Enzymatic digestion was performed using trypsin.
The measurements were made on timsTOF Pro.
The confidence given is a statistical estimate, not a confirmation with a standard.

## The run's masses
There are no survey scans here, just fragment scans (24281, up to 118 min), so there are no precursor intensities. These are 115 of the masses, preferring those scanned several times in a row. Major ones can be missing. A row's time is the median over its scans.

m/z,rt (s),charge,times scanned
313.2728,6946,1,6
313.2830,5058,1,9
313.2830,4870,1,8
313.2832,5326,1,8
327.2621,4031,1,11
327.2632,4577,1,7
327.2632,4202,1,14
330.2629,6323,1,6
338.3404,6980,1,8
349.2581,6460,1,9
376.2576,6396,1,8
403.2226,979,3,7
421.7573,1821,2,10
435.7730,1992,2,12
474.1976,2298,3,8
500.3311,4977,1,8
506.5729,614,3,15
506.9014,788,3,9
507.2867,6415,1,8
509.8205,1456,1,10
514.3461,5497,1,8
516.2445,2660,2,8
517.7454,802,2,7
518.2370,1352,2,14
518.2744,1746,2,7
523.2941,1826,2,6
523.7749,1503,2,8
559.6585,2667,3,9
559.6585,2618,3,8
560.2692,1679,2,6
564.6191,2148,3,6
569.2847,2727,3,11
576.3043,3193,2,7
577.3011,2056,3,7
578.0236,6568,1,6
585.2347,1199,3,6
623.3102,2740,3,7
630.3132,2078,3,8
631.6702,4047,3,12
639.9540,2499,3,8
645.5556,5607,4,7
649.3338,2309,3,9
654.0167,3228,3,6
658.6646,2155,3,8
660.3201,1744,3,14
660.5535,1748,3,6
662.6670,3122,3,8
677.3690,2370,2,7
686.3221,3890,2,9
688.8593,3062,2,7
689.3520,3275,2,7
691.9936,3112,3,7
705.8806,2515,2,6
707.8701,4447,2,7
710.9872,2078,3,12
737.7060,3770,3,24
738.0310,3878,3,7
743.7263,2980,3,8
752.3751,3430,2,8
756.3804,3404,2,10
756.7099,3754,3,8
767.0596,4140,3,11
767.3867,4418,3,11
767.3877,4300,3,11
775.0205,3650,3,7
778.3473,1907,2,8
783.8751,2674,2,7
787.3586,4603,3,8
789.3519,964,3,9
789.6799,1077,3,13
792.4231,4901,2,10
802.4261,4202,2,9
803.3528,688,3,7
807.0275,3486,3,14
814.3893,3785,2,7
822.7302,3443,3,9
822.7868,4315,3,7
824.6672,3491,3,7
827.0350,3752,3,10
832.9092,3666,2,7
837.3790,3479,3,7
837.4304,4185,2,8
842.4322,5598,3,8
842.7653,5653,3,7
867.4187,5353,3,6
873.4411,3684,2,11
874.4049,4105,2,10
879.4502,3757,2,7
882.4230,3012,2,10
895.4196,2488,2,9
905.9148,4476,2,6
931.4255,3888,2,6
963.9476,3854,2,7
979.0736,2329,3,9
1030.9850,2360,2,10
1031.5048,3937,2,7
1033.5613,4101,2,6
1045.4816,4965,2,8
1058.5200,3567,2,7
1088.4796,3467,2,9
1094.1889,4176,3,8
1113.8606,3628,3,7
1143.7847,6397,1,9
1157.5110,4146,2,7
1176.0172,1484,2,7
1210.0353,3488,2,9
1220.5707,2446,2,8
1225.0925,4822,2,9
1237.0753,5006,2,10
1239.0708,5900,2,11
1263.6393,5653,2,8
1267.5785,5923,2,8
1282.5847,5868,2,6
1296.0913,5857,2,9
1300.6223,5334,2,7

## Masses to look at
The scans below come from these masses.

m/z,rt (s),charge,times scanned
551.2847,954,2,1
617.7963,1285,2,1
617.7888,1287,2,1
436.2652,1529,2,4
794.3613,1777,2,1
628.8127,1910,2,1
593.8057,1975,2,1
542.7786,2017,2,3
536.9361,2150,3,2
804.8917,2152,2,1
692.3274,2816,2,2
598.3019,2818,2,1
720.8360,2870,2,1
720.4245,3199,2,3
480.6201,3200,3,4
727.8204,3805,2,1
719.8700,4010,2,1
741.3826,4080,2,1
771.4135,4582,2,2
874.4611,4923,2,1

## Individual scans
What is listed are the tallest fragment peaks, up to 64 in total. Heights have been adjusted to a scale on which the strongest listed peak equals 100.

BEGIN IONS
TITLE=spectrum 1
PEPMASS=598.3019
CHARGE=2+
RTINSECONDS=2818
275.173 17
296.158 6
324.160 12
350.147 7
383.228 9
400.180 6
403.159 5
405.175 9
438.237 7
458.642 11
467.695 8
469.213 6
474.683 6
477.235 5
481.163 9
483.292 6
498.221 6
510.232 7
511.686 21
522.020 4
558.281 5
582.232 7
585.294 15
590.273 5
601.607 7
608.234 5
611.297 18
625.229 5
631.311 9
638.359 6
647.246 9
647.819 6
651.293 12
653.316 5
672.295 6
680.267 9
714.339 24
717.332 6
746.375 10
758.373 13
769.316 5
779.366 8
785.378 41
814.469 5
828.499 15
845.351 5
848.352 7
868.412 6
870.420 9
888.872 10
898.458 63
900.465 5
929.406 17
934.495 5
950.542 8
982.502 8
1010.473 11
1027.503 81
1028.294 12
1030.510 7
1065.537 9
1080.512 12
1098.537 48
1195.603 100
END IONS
Assigned peaks:
1027.503 → y9
898.458 → y8
1098.537 → y10
785.378 → y7
714.339 → y6
611.297 → b6
275.173 → y3
585.294 → y5
758.373 → b7
1080.512 → y10-H2O
1010.473 → y9-NH3
438.237 → y4
Possible sequences: {"PAELAEFYGAK": "secure"}

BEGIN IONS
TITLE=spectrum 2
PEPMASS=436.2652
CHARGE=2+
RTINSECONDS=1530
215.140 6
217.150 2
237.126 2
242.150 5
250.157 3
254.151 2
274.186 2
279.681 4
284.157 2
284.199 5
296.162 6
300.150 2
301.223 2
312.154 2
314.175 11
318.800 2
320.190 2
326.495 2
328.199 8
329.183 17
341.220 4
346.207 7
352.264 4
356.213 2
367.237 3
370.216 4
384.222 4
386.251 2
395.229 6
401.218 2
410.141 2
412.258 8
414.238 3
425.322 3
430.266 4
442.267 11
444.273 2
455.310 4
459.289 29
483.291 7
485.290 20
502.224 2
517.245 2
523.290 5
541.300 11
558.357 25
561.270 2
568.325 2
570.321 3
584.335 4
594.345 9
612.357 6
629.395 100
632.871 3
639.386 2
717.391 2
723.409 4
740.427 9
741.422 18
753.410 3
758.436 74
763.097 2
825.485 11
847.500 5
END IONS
Assigned peaks:
629.395 → y6
758.436 → y7
459.289 → y4
558.357 → y5
329.183 → y3-NH3
442.267 → y4-NH3
740.427 → y7-H2O
346.207 → y3
215.140 → a2
296.162 → b3-H2O
395.229 → b4-H2O
242.150 → LQ internal
279.681 → y5^2
Possible sequences: {"LEAVLQAK": "secure"}

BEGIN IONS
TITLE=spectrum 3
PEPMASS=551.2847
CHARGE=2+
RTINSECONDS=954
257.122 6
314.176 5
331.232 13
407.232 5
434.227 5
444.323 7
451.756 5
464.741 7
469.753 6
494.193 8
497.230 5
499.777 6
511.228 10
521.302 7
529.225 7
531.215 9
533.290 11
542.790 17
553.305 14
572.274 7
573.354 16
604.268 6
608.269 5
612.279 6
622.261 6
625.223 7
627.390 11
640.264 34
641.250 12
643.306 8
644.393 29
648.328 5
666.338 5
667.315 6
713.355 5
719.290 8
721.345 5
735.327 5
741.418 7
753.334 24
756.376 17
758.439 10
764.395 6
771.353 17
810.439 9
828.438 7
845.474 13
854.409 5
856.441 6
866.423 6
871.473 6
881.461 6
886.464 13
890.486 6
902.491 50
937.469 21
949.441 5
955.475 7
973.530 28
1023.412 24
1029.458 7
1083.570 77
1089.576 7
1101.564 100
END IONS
Assigned peaks:
902.491 → y9
640.264 → b7-H2O
644.393 → y6
973.530 → y10
937.469 → b10-H2O
542.790 → precursor-NH3^2
771.353 → b8
573.354 → y5
845.474 → y8
331.232 → y3
641.250 → b7-NH3
758.439 → y7
511.228 → b6-H2O
955.475 → b10
741.418 → y7-NH3
828.438 → y8-NH3
444.323 → y4
866.423 → b9-H2O
257.122 → b3
451.756 → y9^2
Possible sequences: {"QAGSNAEIIAK": "probable"}

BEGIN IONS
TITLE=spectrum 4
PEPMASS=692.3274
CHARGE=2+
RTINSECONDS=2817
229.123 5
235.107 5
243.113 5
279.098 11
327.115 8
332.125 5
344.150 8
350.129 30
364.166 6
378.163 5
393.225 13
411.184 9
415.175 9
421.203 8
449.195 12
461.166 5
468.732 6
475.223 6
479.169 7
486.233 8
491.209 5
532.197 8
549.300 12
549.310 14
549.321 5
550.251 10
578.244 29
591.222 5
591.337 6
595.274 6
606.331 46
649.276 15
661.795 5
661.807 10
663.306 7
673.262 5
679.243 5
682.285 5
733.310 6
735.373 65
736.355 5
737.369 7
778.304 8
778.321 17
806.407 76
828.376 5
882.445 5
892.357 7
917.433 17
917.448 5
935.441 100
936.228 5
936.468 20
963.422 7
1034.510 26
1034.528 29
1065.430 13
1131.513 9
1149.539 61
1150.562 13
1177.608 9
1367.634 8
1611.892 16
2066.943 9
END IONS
Assigned peaks:
935.441 → y9
806.407 → y8
735.373 → y7
1149.539 → y11
606.331 → y6
350.129 → b3
578.244 → b5
1034.528 → y10
778.321 → b7
649.276 → b6
549.310 → y5
393.225 → y3
449.195 → b4
279.098 → YD internal
1131.513 → y11-H2O
421.203 → a4
892.357 → b9
332.125 → b3-H2O
378.163 → YDV internal
917.448 → y9-H2O
235.107 → b2
Possible sequences: {"AYDVEAEGGVAFR": "secure"}

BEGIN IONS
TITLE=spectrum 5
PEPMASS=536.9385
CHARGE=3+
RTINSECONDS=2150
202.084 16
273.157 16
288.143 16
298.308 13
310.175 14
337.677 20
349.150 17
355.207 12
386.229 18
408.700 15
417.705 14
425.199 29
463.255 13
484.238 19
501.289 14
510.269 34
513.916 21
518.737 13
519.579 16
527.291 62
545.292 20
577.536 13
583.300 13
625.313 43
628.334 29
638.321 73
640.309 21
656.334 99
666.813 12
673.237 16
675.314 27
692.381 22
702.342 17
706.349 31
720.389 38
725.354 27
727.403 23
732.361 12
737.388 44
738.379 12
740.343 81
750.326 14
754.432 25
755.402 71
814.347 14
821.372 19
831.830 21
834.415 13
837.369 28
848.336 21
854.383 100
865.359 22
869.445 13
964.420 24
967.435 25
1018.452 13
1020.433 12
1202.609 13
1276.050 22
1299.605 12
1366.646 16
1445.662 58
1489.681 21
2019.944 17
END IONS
Assigned peaks:
854.383 → y7
656.334 → b5
740.343 → y6
638.321 → b5-H2O
755.402 → b6
527.291 → LREQ internal
737.388 → b6-H2O
625.313 → y5
510.269 → b4-H2O
425.199 → y3
628.334 → a5
837.369 → y7-NH3
675.314 → y11-NH3^2
967.435 → b8-NH3
727.403 → a6
1366.646 → y11
310.175 → y2
869.445 → b7
738.379 → b6-NH3
1299.605 → b11
Possible sequences: {"ELREQVNDSIDKY": "probable"}

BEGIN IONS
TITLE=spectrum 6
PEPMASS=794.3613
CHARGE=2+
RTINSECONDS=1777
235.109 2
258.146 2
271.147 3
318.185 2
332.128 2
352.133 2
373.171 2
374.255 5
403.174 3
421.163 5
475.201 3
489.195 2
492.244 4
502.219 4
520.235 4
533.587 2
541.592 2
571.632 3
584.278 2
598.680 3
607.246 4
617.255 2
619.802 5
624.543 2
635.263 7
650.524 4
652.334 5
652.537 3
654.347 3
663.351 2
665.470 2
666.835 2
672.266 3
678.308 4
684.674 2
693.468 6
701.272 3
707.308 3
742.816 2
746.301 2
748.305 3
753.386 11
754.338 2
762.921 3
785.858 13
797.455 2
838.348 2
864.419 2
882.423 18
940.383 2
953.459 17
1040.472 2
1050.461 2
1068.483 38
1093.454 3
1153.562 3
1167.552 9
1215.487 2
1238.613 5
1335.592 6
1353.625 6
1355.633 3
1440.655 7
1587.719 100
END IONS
Assigned peaks:
1587.719 → precursor
1068.483 → y9
882.423 → y7
953.459 → y8
785.858 → precursor-NH3^2
753.386 → y6
1167.552 → y10
1440.655 → y13
635.263 → b6
1353.625 → y12
1335.592 → y12-H2O
652.334 → y5
421.163 → b4
1238.613 → y11
374.255 → y3
619.802 → y11^2
502.219 → b5-H2O
520.235 → b5
492.244 → a5
373.171 → SDAV internal
332.128 → b3-H2O
584.278 → y10^2
617.255 → b6-H2O
864.419 → y7-H2O
1050.461 → y9-H2O
235.109 → b2
Possible sequences: {"FSDAVDAETYDARK": "secure"}

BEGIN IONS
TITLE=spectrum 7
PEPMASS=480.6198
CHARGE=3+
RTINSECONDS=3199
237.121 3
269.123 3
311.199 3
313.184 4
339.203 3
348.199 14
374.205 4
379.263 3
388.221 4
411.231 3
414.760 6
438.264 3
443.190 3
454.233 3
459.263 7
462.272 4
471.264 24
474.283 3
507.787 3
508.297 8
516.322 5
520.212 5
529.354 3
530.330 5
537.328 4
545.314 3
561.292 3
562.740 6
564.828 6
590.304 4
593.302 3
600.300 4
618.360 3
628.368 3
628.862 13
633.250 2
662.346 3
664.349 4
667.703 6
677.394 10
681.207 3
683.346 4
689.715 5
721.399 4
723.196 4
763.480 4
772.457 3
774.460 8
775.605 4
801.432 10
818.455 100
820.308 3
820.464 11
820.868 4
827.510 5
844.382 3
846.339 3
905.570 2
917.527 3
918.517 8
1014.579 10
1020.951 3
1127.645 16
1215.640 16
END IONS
Assigned peaks:
818.455 → y8
471.264 → y5
1127.645 → y11
348.199 → PLH internal
801.432 → y8-NH3
1014.579 → y10
459.263 → y9^2
721.399 → y7
374.205 → y4
313.184 → b4
507.787 → y10^2
454.233 → y5-NH3
628.368 → y13^2
917.527 → y9
Possible sequences: {"AIAGLPVPLHPGAAR": "secure"}

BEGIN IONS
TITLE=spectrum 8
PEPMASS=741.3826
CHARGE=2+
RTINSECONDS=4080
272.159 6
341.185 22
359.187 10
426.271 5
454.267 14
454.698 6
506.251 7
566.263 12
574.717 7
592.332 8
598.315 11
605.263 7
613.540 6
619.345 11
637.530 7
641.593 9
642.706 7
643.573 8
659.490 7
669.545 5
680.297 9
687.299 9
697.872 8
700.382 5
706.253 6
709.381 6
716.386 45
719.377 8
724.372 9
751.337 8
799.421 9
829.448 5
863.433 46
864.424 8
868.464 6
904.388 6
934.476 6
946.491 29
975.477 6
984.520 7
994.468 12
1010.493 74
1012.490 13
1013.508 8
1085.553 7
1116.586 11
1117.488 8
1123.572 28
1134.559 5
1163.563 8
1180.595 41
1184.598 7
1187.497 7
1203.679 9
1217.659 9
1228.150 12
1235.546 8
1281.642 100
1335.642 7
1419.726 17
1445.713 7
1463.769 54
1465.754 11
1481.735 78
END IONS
Assigned peaks:
1281.642 → y11
1010.493 → y8
863.433 → y7
716.386 → y6
1180.595 → y10
946.491 → y8-CH4SO
1123.572 → y9
341.185 → b4-H2O
454.267 → b5-H2O
619.345 → b6
359.187 → b4
799.421 → y7-CH4SO
697.872 → y12^2
1163.563 → y10-NH3
1335.642 → b12
709.381 → precursor-CH4SO^2
272.159 → LTG internal
Possible sequences: {"SLTGLFM(ox)NDQVLK": "secure"}

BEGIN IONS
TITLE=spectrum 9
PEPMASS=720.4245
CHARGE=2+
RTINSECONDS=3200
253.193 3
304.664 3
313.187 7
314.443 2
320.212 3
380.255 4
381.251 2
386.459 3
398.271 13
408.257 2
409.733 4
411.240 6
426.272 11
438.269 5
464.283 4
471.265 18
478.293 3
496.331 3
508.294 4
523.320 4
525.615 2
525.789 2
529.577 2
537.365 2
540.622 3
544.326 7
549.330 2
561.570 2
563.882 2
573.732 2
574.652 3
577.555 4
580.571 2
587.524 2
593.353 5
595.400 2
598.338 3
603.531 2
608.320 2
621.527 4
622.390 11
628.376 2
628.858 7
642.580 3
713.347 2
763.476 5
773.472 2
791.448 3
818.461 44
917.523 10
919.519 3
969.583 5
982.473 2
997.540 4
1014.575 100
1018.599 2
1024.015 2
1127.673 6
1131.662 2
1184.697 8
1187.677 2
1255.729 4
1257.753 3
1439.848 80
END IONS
Same neutral mass as scan 7, in a different charge state and at about the same time. Recurring here: scan 7's b4, y5, y8, y9, y10 and y13^2.
Assigned peaks:
1014.575 → y10
1439.848 → precursor
818.461 → y8
471.265 → y5
426.272 → b5
622.390 → b7
917.523 → y9
1184.697 → y12
313.187 → b4
544.326 → PVPLH internal
1127.673 → y11
969.583 → b10
997.540 → y10-NH3
409.733 → y8^2
1255.729 → y13
523.320 → b6
628.376 → y13^2
408.257 → b5-H2O
608.320 → y6
Possible sequences: {"AIAGLPVPLHPGAAR": "secure"}

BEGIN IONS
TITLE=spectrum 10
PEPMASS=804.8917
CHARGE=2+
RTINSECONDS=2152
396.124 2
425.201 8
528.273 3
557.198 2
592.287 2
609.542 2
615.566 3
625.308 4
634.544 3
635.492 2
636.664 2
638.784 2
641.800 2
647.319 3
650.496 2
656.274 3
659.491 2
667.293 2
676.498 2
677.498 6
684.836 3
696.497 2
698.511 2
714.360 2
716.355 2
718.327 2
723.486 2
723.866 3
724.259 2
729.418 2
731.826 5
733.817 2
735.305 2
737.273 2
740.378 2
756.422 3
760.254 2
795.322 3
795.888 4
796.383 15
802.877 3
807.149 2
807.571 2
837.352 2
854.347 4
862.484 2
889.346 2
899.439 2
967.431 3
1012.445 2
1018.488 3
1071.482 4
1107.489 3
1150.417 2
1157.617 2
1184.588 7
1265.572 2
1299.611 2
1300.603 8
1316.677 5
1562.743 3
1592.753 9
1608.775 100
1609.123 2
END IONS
Same neutral mass as scan 5, at another charge and at about the same time. Recurring here: scan 5's b11, y3 and y5.
Assigned peaks:
1608.775 → precursor
796.383 → precursor-NH3^2
425.201 → y3
1184.588 → b10
625.308 → y5
795.888 → precursor-H2O^2
528.273 → b4
967.431 → b8-NH3
641.800 → b11-NH3^2
740.378 → y12^2
837.352 → y7-NH3
714.360 → b12^2
1299.611 → b11
Possible sequences: {"ELREQVNDSIDKY": "secure"}

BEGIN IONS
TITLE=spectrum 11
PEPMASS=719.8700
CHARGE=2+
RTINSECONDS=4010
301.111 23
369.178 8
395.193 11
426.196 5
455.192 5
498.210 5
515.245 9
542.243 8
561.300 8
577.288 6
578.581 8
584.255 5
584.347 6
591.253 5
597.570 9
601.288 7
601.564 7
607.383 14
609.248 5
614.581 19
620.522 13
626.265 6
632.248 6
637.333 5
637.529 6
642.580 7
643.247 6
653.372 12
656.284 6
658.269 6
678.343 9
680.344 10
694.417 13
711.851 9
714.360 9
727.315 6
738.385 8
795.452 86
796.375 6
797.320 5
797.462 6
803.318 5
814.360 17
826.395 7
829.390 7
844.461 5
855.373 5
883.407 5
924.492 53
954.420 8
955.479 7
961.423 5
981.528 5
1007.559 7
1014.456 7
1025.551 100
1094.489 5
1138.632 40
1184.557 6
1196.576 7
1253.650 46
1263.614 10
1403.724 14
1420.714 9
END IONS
Assigned peaks:
1025.551 → y9
795.452 → y7
924.492 → y8
1253.650 → y11
1138.632 → y10
301.111 → b3
814.360 → b8-H2O
607.383 → y5
694.417 → y6
515.245 → b5
561.300 → y10-NH3^2
1007.559 → y9-H2O
1014.456 → b10-H2O
727.315 → b7-H2O
498.210 → b5-NH3
Possible sequences: {"ANDLTETSISLFK": "secure"}

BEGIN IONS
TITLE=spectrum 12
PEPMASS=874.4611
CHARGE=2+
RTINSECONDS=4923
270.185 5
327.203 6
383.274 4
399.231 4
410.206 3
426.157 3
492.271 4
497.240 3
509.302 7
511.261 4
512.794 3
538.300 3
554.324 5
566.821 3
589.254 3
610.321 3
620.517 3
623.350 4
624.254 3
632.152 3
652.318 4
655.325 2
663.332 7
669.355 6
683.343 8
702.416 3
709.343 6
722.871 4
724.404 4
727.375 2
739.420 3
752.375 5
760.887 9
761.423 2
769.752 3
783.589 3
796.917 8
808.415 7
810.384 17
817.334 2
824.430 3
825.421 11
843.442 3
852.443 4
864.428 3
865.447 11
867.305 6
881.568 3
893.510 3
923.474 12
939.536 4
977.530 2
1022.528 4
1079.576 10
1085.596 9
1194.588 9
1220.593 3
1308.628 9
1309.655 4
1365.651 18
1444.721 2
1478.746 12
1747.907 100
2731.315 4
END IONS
Assigned peaks: none made
Possible sequences: no peptide assigned

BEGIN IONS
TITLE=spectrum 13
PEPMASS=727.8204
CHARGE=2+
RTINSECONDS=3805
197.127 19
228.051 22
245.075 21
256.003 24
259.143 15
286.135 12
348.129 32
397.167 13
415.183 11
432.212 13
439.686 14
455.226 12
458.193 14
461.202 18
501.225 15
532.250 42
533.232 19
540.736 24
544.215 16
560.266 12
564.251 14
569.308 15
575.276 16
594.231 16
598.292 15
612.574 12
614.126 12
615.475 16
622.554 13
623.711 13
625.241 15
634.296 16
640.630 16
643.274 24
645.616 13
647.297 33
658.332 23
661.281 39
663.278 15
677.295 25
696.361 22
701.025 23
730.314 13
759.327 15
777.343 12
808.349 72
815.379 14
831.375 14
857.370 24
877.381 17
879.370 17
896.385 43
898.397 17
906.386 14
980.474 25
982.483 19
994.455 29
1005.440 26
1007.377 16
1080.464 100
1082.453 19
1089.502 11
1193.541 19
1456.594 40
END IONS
Assigned peaks:
1080.464 → b10
808.349 → b7
532.250 → b5
661.281 → b6
647.297 → y6
348.129 → b3
994.455 → y9
1005.440 → b9-H2O
643.274 → b6-H2O
245.075 → y2-NH3
1193.541 → b11
461.202 → b4
877.381 → b8-H2O
906.386 → y8-NH3
432.212 → y4
560.266 → y5
777.343 → y7-NH3
1089.502 → y10-H2O
415.183 → y4-NH3
Possible sequences: {"M(ox)AELAEFSQGLNE": "secure"}

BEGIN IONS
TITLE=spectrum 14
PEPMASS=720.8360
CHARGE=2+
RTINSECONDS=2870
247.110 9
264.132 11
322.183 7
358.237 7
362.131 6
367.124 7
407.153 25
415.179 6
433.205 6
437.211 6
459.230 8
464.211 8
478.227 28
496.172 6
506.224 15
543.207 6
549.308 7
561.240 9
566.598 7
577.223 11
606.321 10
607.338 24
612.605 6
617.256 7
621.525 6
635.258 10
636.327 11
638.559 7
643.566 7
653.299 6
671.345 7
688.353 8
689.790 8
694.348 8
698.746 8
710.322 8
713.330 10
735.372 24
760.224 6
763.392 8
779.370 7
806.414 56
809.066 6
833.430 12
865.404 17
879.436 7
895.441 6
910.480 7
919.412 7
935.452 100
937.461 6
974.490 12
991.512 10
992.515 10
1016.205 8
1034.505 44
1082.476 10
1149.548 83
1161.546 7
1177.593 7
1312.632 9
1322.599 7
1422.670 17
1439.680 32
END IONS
Relative to scan 4, the neutral mass is about 57.02 Da heavier. The peaks in common include that scan's y5, y6, y7, y8, y9, y10 and y11. Shifted by that mass: that scan's b3 to 407.153, b4 to 506.224, b5 to 635.258.
Assigned peaks:
935.452 → y9
1149.548 → y11
806.414 → y8
1034.505 → y10
478.227 → a4
407.153 → b3
735.372 → y7
506.224 → b4
264.132 → a2
606.321 → y6
635.258 → b5
1312.632 → y12
459.230 → y9-H2O^2
617.256 → b5-H2O
549.308 → y5
322.183 → y2
415.179 → DVEA internal
Possible sequences: {"(cam)-AYDVEAEGGVAFR": "probable"}

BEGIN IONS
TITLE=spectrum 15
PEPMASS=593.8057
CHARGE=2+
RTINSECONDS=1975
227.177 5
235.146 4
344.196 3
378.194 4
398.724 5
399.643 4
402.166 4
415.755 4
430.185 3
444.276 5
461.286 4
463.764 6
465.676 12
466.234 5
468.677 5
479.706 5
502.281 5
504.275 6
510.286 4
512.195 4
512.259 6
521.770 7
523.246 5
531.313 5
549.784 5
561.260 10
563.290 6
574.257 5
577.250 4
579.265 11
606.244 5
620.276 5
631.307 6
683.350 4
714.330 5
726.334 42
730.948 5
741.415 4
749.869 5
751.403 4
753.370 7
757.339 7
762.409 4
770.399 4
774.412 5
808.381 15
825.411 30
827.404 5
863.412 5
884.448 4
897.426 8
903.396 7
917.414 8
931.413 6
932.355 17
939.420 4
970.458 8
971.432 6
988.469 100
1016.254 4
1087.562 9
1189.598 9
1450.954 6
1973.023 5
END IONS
Assigned peaks:
988.469 → y9
726.334 → y7
825.411 → y8
808.381 → y8-NH3
579.265 → y6
561.260 → y6-H2O
1087.562 → y10
970.458 → y9-H2O
971.432 → y9-NH3
378.194 → y4
344.196 → b3-H2O
Possible sequences: {"VVYVFNSGSSK": "secure"}

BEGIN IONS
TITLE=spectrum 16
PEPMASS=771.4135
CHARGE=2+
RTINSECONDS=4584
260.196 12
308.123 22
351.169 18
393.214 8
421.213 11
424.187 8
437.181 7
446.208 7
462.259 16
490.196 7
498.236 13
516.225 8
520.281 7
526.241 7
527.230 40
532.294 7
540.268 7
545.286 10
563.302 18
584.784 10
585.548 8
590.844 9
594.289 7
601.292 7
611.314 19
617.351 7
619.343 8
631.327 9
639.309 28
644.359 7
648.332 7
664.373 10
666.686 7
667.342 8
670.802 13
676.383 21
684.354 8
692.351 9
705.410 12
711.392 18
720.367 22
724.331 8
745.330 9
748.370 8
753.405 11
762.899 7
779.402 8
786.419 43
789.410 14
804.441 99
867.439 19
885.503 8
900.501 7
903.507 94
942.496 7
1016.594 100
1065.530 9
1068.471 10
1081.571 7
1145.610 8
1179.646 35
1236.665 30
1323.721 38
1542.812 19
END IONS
Assigned peaks:
1016.594 → y9
804.441 → y7
903.507 → y8
786.419 → y7-H2O
1323.721 → y12
1179.646 → y10
1236.665 → y11
639.309 → b6
720.367 → b7-H2O
308.123 → SGY internal
676.383 → y6
611.314 → a6
563.302 → y5
462.259 → y4
260.196 → y2
545.286 → y5-H2O
885.503 → y8-H2O
762.899 → precursor-NH3^2
Possible sequences: {"FASGYLVQLTSDIK": "secure"}

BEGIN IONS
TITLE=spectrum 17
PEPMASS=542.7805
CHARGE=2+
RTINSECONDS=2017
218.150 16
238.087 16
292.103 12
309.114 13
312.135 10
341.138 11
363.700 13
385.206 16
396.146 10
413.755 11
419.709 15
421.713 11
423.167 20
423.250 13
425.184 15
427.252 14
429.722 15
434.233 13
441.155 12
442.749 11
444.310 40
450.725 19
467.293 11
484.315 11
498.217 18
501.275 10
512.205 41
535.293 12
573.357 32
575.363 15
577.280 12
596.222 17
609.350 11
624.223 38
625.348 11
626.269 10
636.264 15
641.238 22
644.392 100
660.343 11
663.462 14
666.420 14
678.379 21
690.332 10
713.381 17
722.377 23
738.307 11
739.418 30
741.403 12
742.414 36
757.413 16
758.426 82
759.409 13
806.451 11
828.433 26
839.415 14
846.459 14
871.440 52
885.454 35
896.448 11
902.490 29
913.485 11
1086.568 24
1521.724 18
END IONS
Relative to scan 3, this peptide measures about 17.01 Da lighter. Shared peaks include scan 3's y5, y6, y7 and y9.
Assigned peaks:
644.392 → y6
758.426 → y7
512.205 → b6
444.310 → y4
624.223 → b7-NH3
885.454 → y9-NH3
573.357 → y5
902.490 → y9
828.433 → y8-NH3
641.238 → b7
423.167 → b5-H2O
218.150 → y2
427.252 → AEII internal
309.114 → b4-H2O
741.403 → y7-NH3
442.749 → y9-H2O^2
Possible sequences: {"(pyro)-QAGSNAEIIAK": "secure"}

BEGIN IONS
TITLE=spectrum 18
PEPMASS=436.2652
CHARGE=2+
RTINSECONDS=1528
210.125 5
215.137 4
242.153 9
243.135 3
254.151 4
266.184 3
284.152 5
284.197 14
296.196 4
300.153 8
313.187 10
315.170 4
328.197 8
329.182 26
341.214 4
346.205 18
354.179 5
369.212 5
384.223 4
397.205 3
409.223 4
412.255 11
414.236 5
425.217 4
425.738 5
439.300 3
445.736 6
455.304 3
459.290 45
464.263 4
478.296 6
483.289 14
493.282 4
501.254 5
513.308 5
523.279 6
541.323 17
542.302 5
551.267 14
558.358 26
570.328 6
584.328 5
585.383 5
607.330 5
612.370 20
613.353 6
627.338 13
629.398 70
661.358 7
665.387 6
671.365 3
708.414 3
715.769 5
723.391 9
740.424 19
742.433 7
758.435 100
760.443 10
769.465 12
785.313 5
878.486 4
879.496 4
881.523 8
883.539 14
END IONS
Same precursor as scan 2 and at about the same time. Recurring here: that scan's y3, y4, y5, y6 and y7.
Assigned peaks:
758.435 → y7
629.398 → y6
459.290 → y4
329.182 → y3-NH3
558.358 → y5
612.370 → y6-NH3
740.424 → y7-H2O
346.205 → y3
541.323 → y5-NH3
284.197 → AVL internal
412.255 → AVLQ internal
313.187 → LQA internal
328.197 → y3-H2O
300.153 → EAV internal
215.137 → a2
341.214 → VLQ internal
243.135 → b2
Possible sequences: {"LEAVLQAK": "secure"}

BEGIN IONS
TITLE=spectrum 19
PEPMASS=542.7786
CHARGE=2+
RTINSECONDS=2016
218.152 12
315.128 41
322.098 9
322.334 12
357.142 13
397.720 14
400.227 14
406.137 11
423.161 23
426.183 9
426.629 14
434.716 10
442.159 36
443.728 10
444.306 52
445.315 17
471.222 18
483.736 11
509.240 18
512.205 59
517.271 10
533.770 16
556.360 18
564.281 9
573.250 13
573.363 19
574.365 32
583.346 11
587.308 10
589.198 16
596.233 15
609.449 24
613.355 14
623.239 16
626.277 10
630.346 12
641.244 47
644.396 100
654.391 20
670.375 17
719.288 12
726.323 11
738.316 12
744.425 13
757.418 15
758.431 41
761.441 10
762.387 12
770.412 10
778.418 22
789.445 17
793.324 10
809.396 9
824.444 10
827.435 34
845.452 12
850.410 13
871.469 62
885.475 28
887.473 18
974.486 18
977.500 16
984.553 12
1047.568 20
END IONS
The same precursor as scan 17 and at about the same time. Recurring here: scan 17's b6, b7, y2, y5, y6 and y7.
Assigned peaks:
644.396 → y6
512.205 → b6
641.244 → b7
758.431 → y7
315.128 → NAE internal
885.475 → y9-NH3
423.161 → b5-H2O
573.363 → y5
533.770 → precursor-H2O^2
623.239 → b7-H2O
850.410 → b9-NH3
218.152 → y2
845.452 → y8
Possible sequences: {"(pyro)-QAGSNAEIIAK": "probable"}

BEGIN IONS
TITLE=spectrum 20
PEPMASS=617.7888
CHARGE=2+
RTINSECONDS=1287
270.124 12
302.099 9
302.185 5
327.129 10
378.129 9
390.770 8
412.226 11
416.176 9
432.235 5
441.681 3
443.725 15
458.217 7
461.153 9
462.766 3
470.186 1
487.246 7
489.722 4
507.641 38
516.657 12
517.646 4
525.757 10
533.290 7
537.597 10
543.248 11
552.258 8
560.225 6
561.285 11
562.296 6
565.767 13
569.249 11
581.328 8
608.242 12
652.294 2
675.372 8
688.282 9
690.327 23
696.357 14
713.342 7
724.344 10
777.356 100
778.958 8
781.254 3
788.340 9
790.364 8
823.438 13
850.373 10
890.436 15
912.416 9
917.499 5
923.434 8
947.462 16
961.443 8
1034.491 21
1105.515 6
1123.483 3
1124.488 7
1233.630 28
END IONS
Assigned peaks:
777.356 → y7
690.327 → y6
1034.491 → y10
947.462 → y9
890.436 → y8
561.285 → y5
327.129 → b4-H2O
458.217 → b5
1105.515 → y11
432.235 → y4
Possible sequences: {"EASGISEEDVAK": "secure"}

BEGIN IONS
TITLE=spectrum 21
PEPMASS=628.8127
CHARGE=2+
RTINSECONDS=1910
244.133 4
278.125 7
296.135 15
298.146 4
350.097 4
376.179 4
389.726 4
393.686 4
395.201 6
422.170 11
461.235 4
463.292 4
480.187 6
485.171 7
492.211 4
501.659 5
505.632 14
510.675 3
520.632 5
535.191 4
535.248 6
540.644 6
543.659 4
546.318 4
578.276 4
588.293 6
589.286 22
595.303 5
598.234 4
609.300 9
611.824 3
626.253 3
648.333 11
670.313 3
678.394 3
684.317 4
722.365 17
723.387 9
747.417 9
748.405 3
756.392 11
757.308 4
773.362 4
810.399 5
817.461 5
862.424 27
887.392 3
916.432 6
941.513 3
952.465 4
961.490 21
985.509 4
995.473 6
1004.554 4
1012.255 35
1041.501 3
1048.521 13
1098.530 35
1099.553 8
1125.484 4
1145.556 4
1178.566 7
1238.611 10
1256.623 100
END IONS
Assigned peaks:
1256.623 → precursor
862.424 → y7
961.490 → y8
722.365 → b7
296.135 → b3
422.170 → y3
648.333 → y5
609.300 → b6
747.417 → y6
278.125 → b3-H2O
995.473 → b9
395.201 → b4
535.248 → y4
817.461 → b8-H2O
244.133 → y2-H2O
492.211 → b5-H2O
Possible sequences: {"GTHVDVLLC(cam)DK": "secure"}

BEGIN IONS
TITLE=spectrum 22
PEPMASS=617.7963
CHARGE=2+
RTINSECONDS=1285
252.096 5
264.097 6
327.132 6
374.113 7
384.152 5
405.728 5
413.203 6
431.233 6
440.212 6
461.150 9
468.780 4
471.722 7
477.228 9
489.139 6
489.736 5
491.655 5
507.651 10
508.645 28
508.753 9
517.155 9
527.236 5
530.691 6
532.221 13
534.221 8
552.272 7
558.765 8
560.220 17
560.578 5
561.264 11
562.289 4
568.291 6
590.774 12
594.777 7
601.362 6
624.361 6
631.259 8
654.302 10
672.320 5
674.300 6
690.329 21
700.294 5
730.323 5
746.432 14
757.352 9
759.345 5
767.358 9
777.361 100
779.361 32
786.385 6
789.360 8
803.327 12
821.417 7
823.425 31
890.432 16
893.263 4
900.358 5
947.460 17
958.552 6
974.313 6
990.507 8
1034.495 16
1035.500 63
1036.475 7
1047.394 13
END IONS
The same precursor as scan 20 and at about the same time. Recurring here: scan 20's y6, y7, y8, y9 and y10.
Assigned peaks:
777.361 → y7
690.329 → y6
947.460 → y9
1034.495 → y10
890.432 → y8
803.327 → b8
461.150 → SEED internal
508.753 → y10-H2O^2
674.300 → b7
327.132 → b4-H2O
440.212 → b5-H2O
672.320 → y6-H2O
759.345 → y7-H2O
900.358 → b9-H2O
527.236 → b6-H2O
Possible sequences: {"EASGISEEDVAK": "secure"}

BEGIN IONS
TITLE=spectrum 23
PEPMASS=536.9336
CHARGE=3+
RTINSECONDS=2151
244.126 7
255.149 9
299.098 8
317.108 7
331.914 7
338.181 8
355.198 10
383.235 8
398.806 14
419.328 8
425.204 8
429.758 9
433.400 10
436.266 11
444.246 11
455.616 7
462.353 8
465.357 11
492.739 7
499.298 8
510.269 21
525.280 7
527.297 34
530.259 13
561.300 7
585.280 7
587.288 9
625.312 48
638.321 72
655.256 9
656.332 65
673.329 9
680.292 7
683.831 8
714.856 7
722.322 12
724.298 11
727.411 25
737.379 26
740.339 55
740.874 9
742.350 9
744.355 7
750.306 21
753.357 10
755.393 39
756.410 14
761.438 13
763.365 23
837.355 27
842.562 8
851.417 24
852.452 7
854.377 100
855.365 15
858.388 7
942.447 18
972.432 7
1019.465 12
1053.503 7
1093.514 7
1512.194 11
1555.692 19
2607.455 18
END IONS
The same precursor as scan 5 and at about the same time. Recurring here: scan 5's b5, b6, y3, y5, y6 and y7.
Assigned peaks:
854.377 → y7
638.321 → b5-H2O
656.332 → b5
740.339 → y6
625.312 → y5
755.393 → b6
837.355 → y7-NH3
737.379 → b6-H2O
851.417 → b7-H2O
510.269 → b4-H2O
722.322 → y6-H2O
683.831 → y11^2
425.204 → y3
299.098 → NDS-H2O internal
244.126 → DK internal
492.739 → b8^2
1053.503 → b9-H2O
317.108 → NDS internal
Possible sequences: {"ELREQVNDSIDKY": "secure"}

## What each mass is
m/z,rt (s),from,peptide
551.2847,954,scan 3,QAGSNAEIIAK
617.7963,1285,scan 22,EASGISEEDVAK
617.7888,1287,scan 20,EASGISEEDVAK
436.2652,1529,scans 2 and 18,LEAVLQAK
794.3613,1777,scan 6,FSDAVDAETYDARK
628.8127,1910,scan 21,GTHVDVLLC(cam)DK
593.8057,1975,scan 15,VVYVFNSGSSK
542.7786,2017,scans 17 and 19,(pyro)-QAGSNAEIIAK
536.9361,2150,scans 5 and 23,ELREQVNDSIDKY
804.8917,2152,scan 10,ELREQVNDSIDKY
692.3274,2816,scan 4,AYDVEAEGGVAFR
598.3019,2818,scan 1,PAELAEFYGAK
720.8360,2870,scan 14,(cam)-AYDVEAEGGVAFR
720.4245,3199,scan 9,AIAGLPVPLHPGAAR
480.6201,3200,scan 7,AIAGLPVPLHPGAAR
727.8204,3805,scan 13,M(ox)AELAEFSQGLNE
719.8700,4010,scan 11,ANDLTETSISLFK
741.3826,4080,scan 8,SLTGLFM(ox)NDQVLK
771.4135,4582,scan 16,FASGYLVQLTSDIK
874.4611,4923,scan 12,unassigned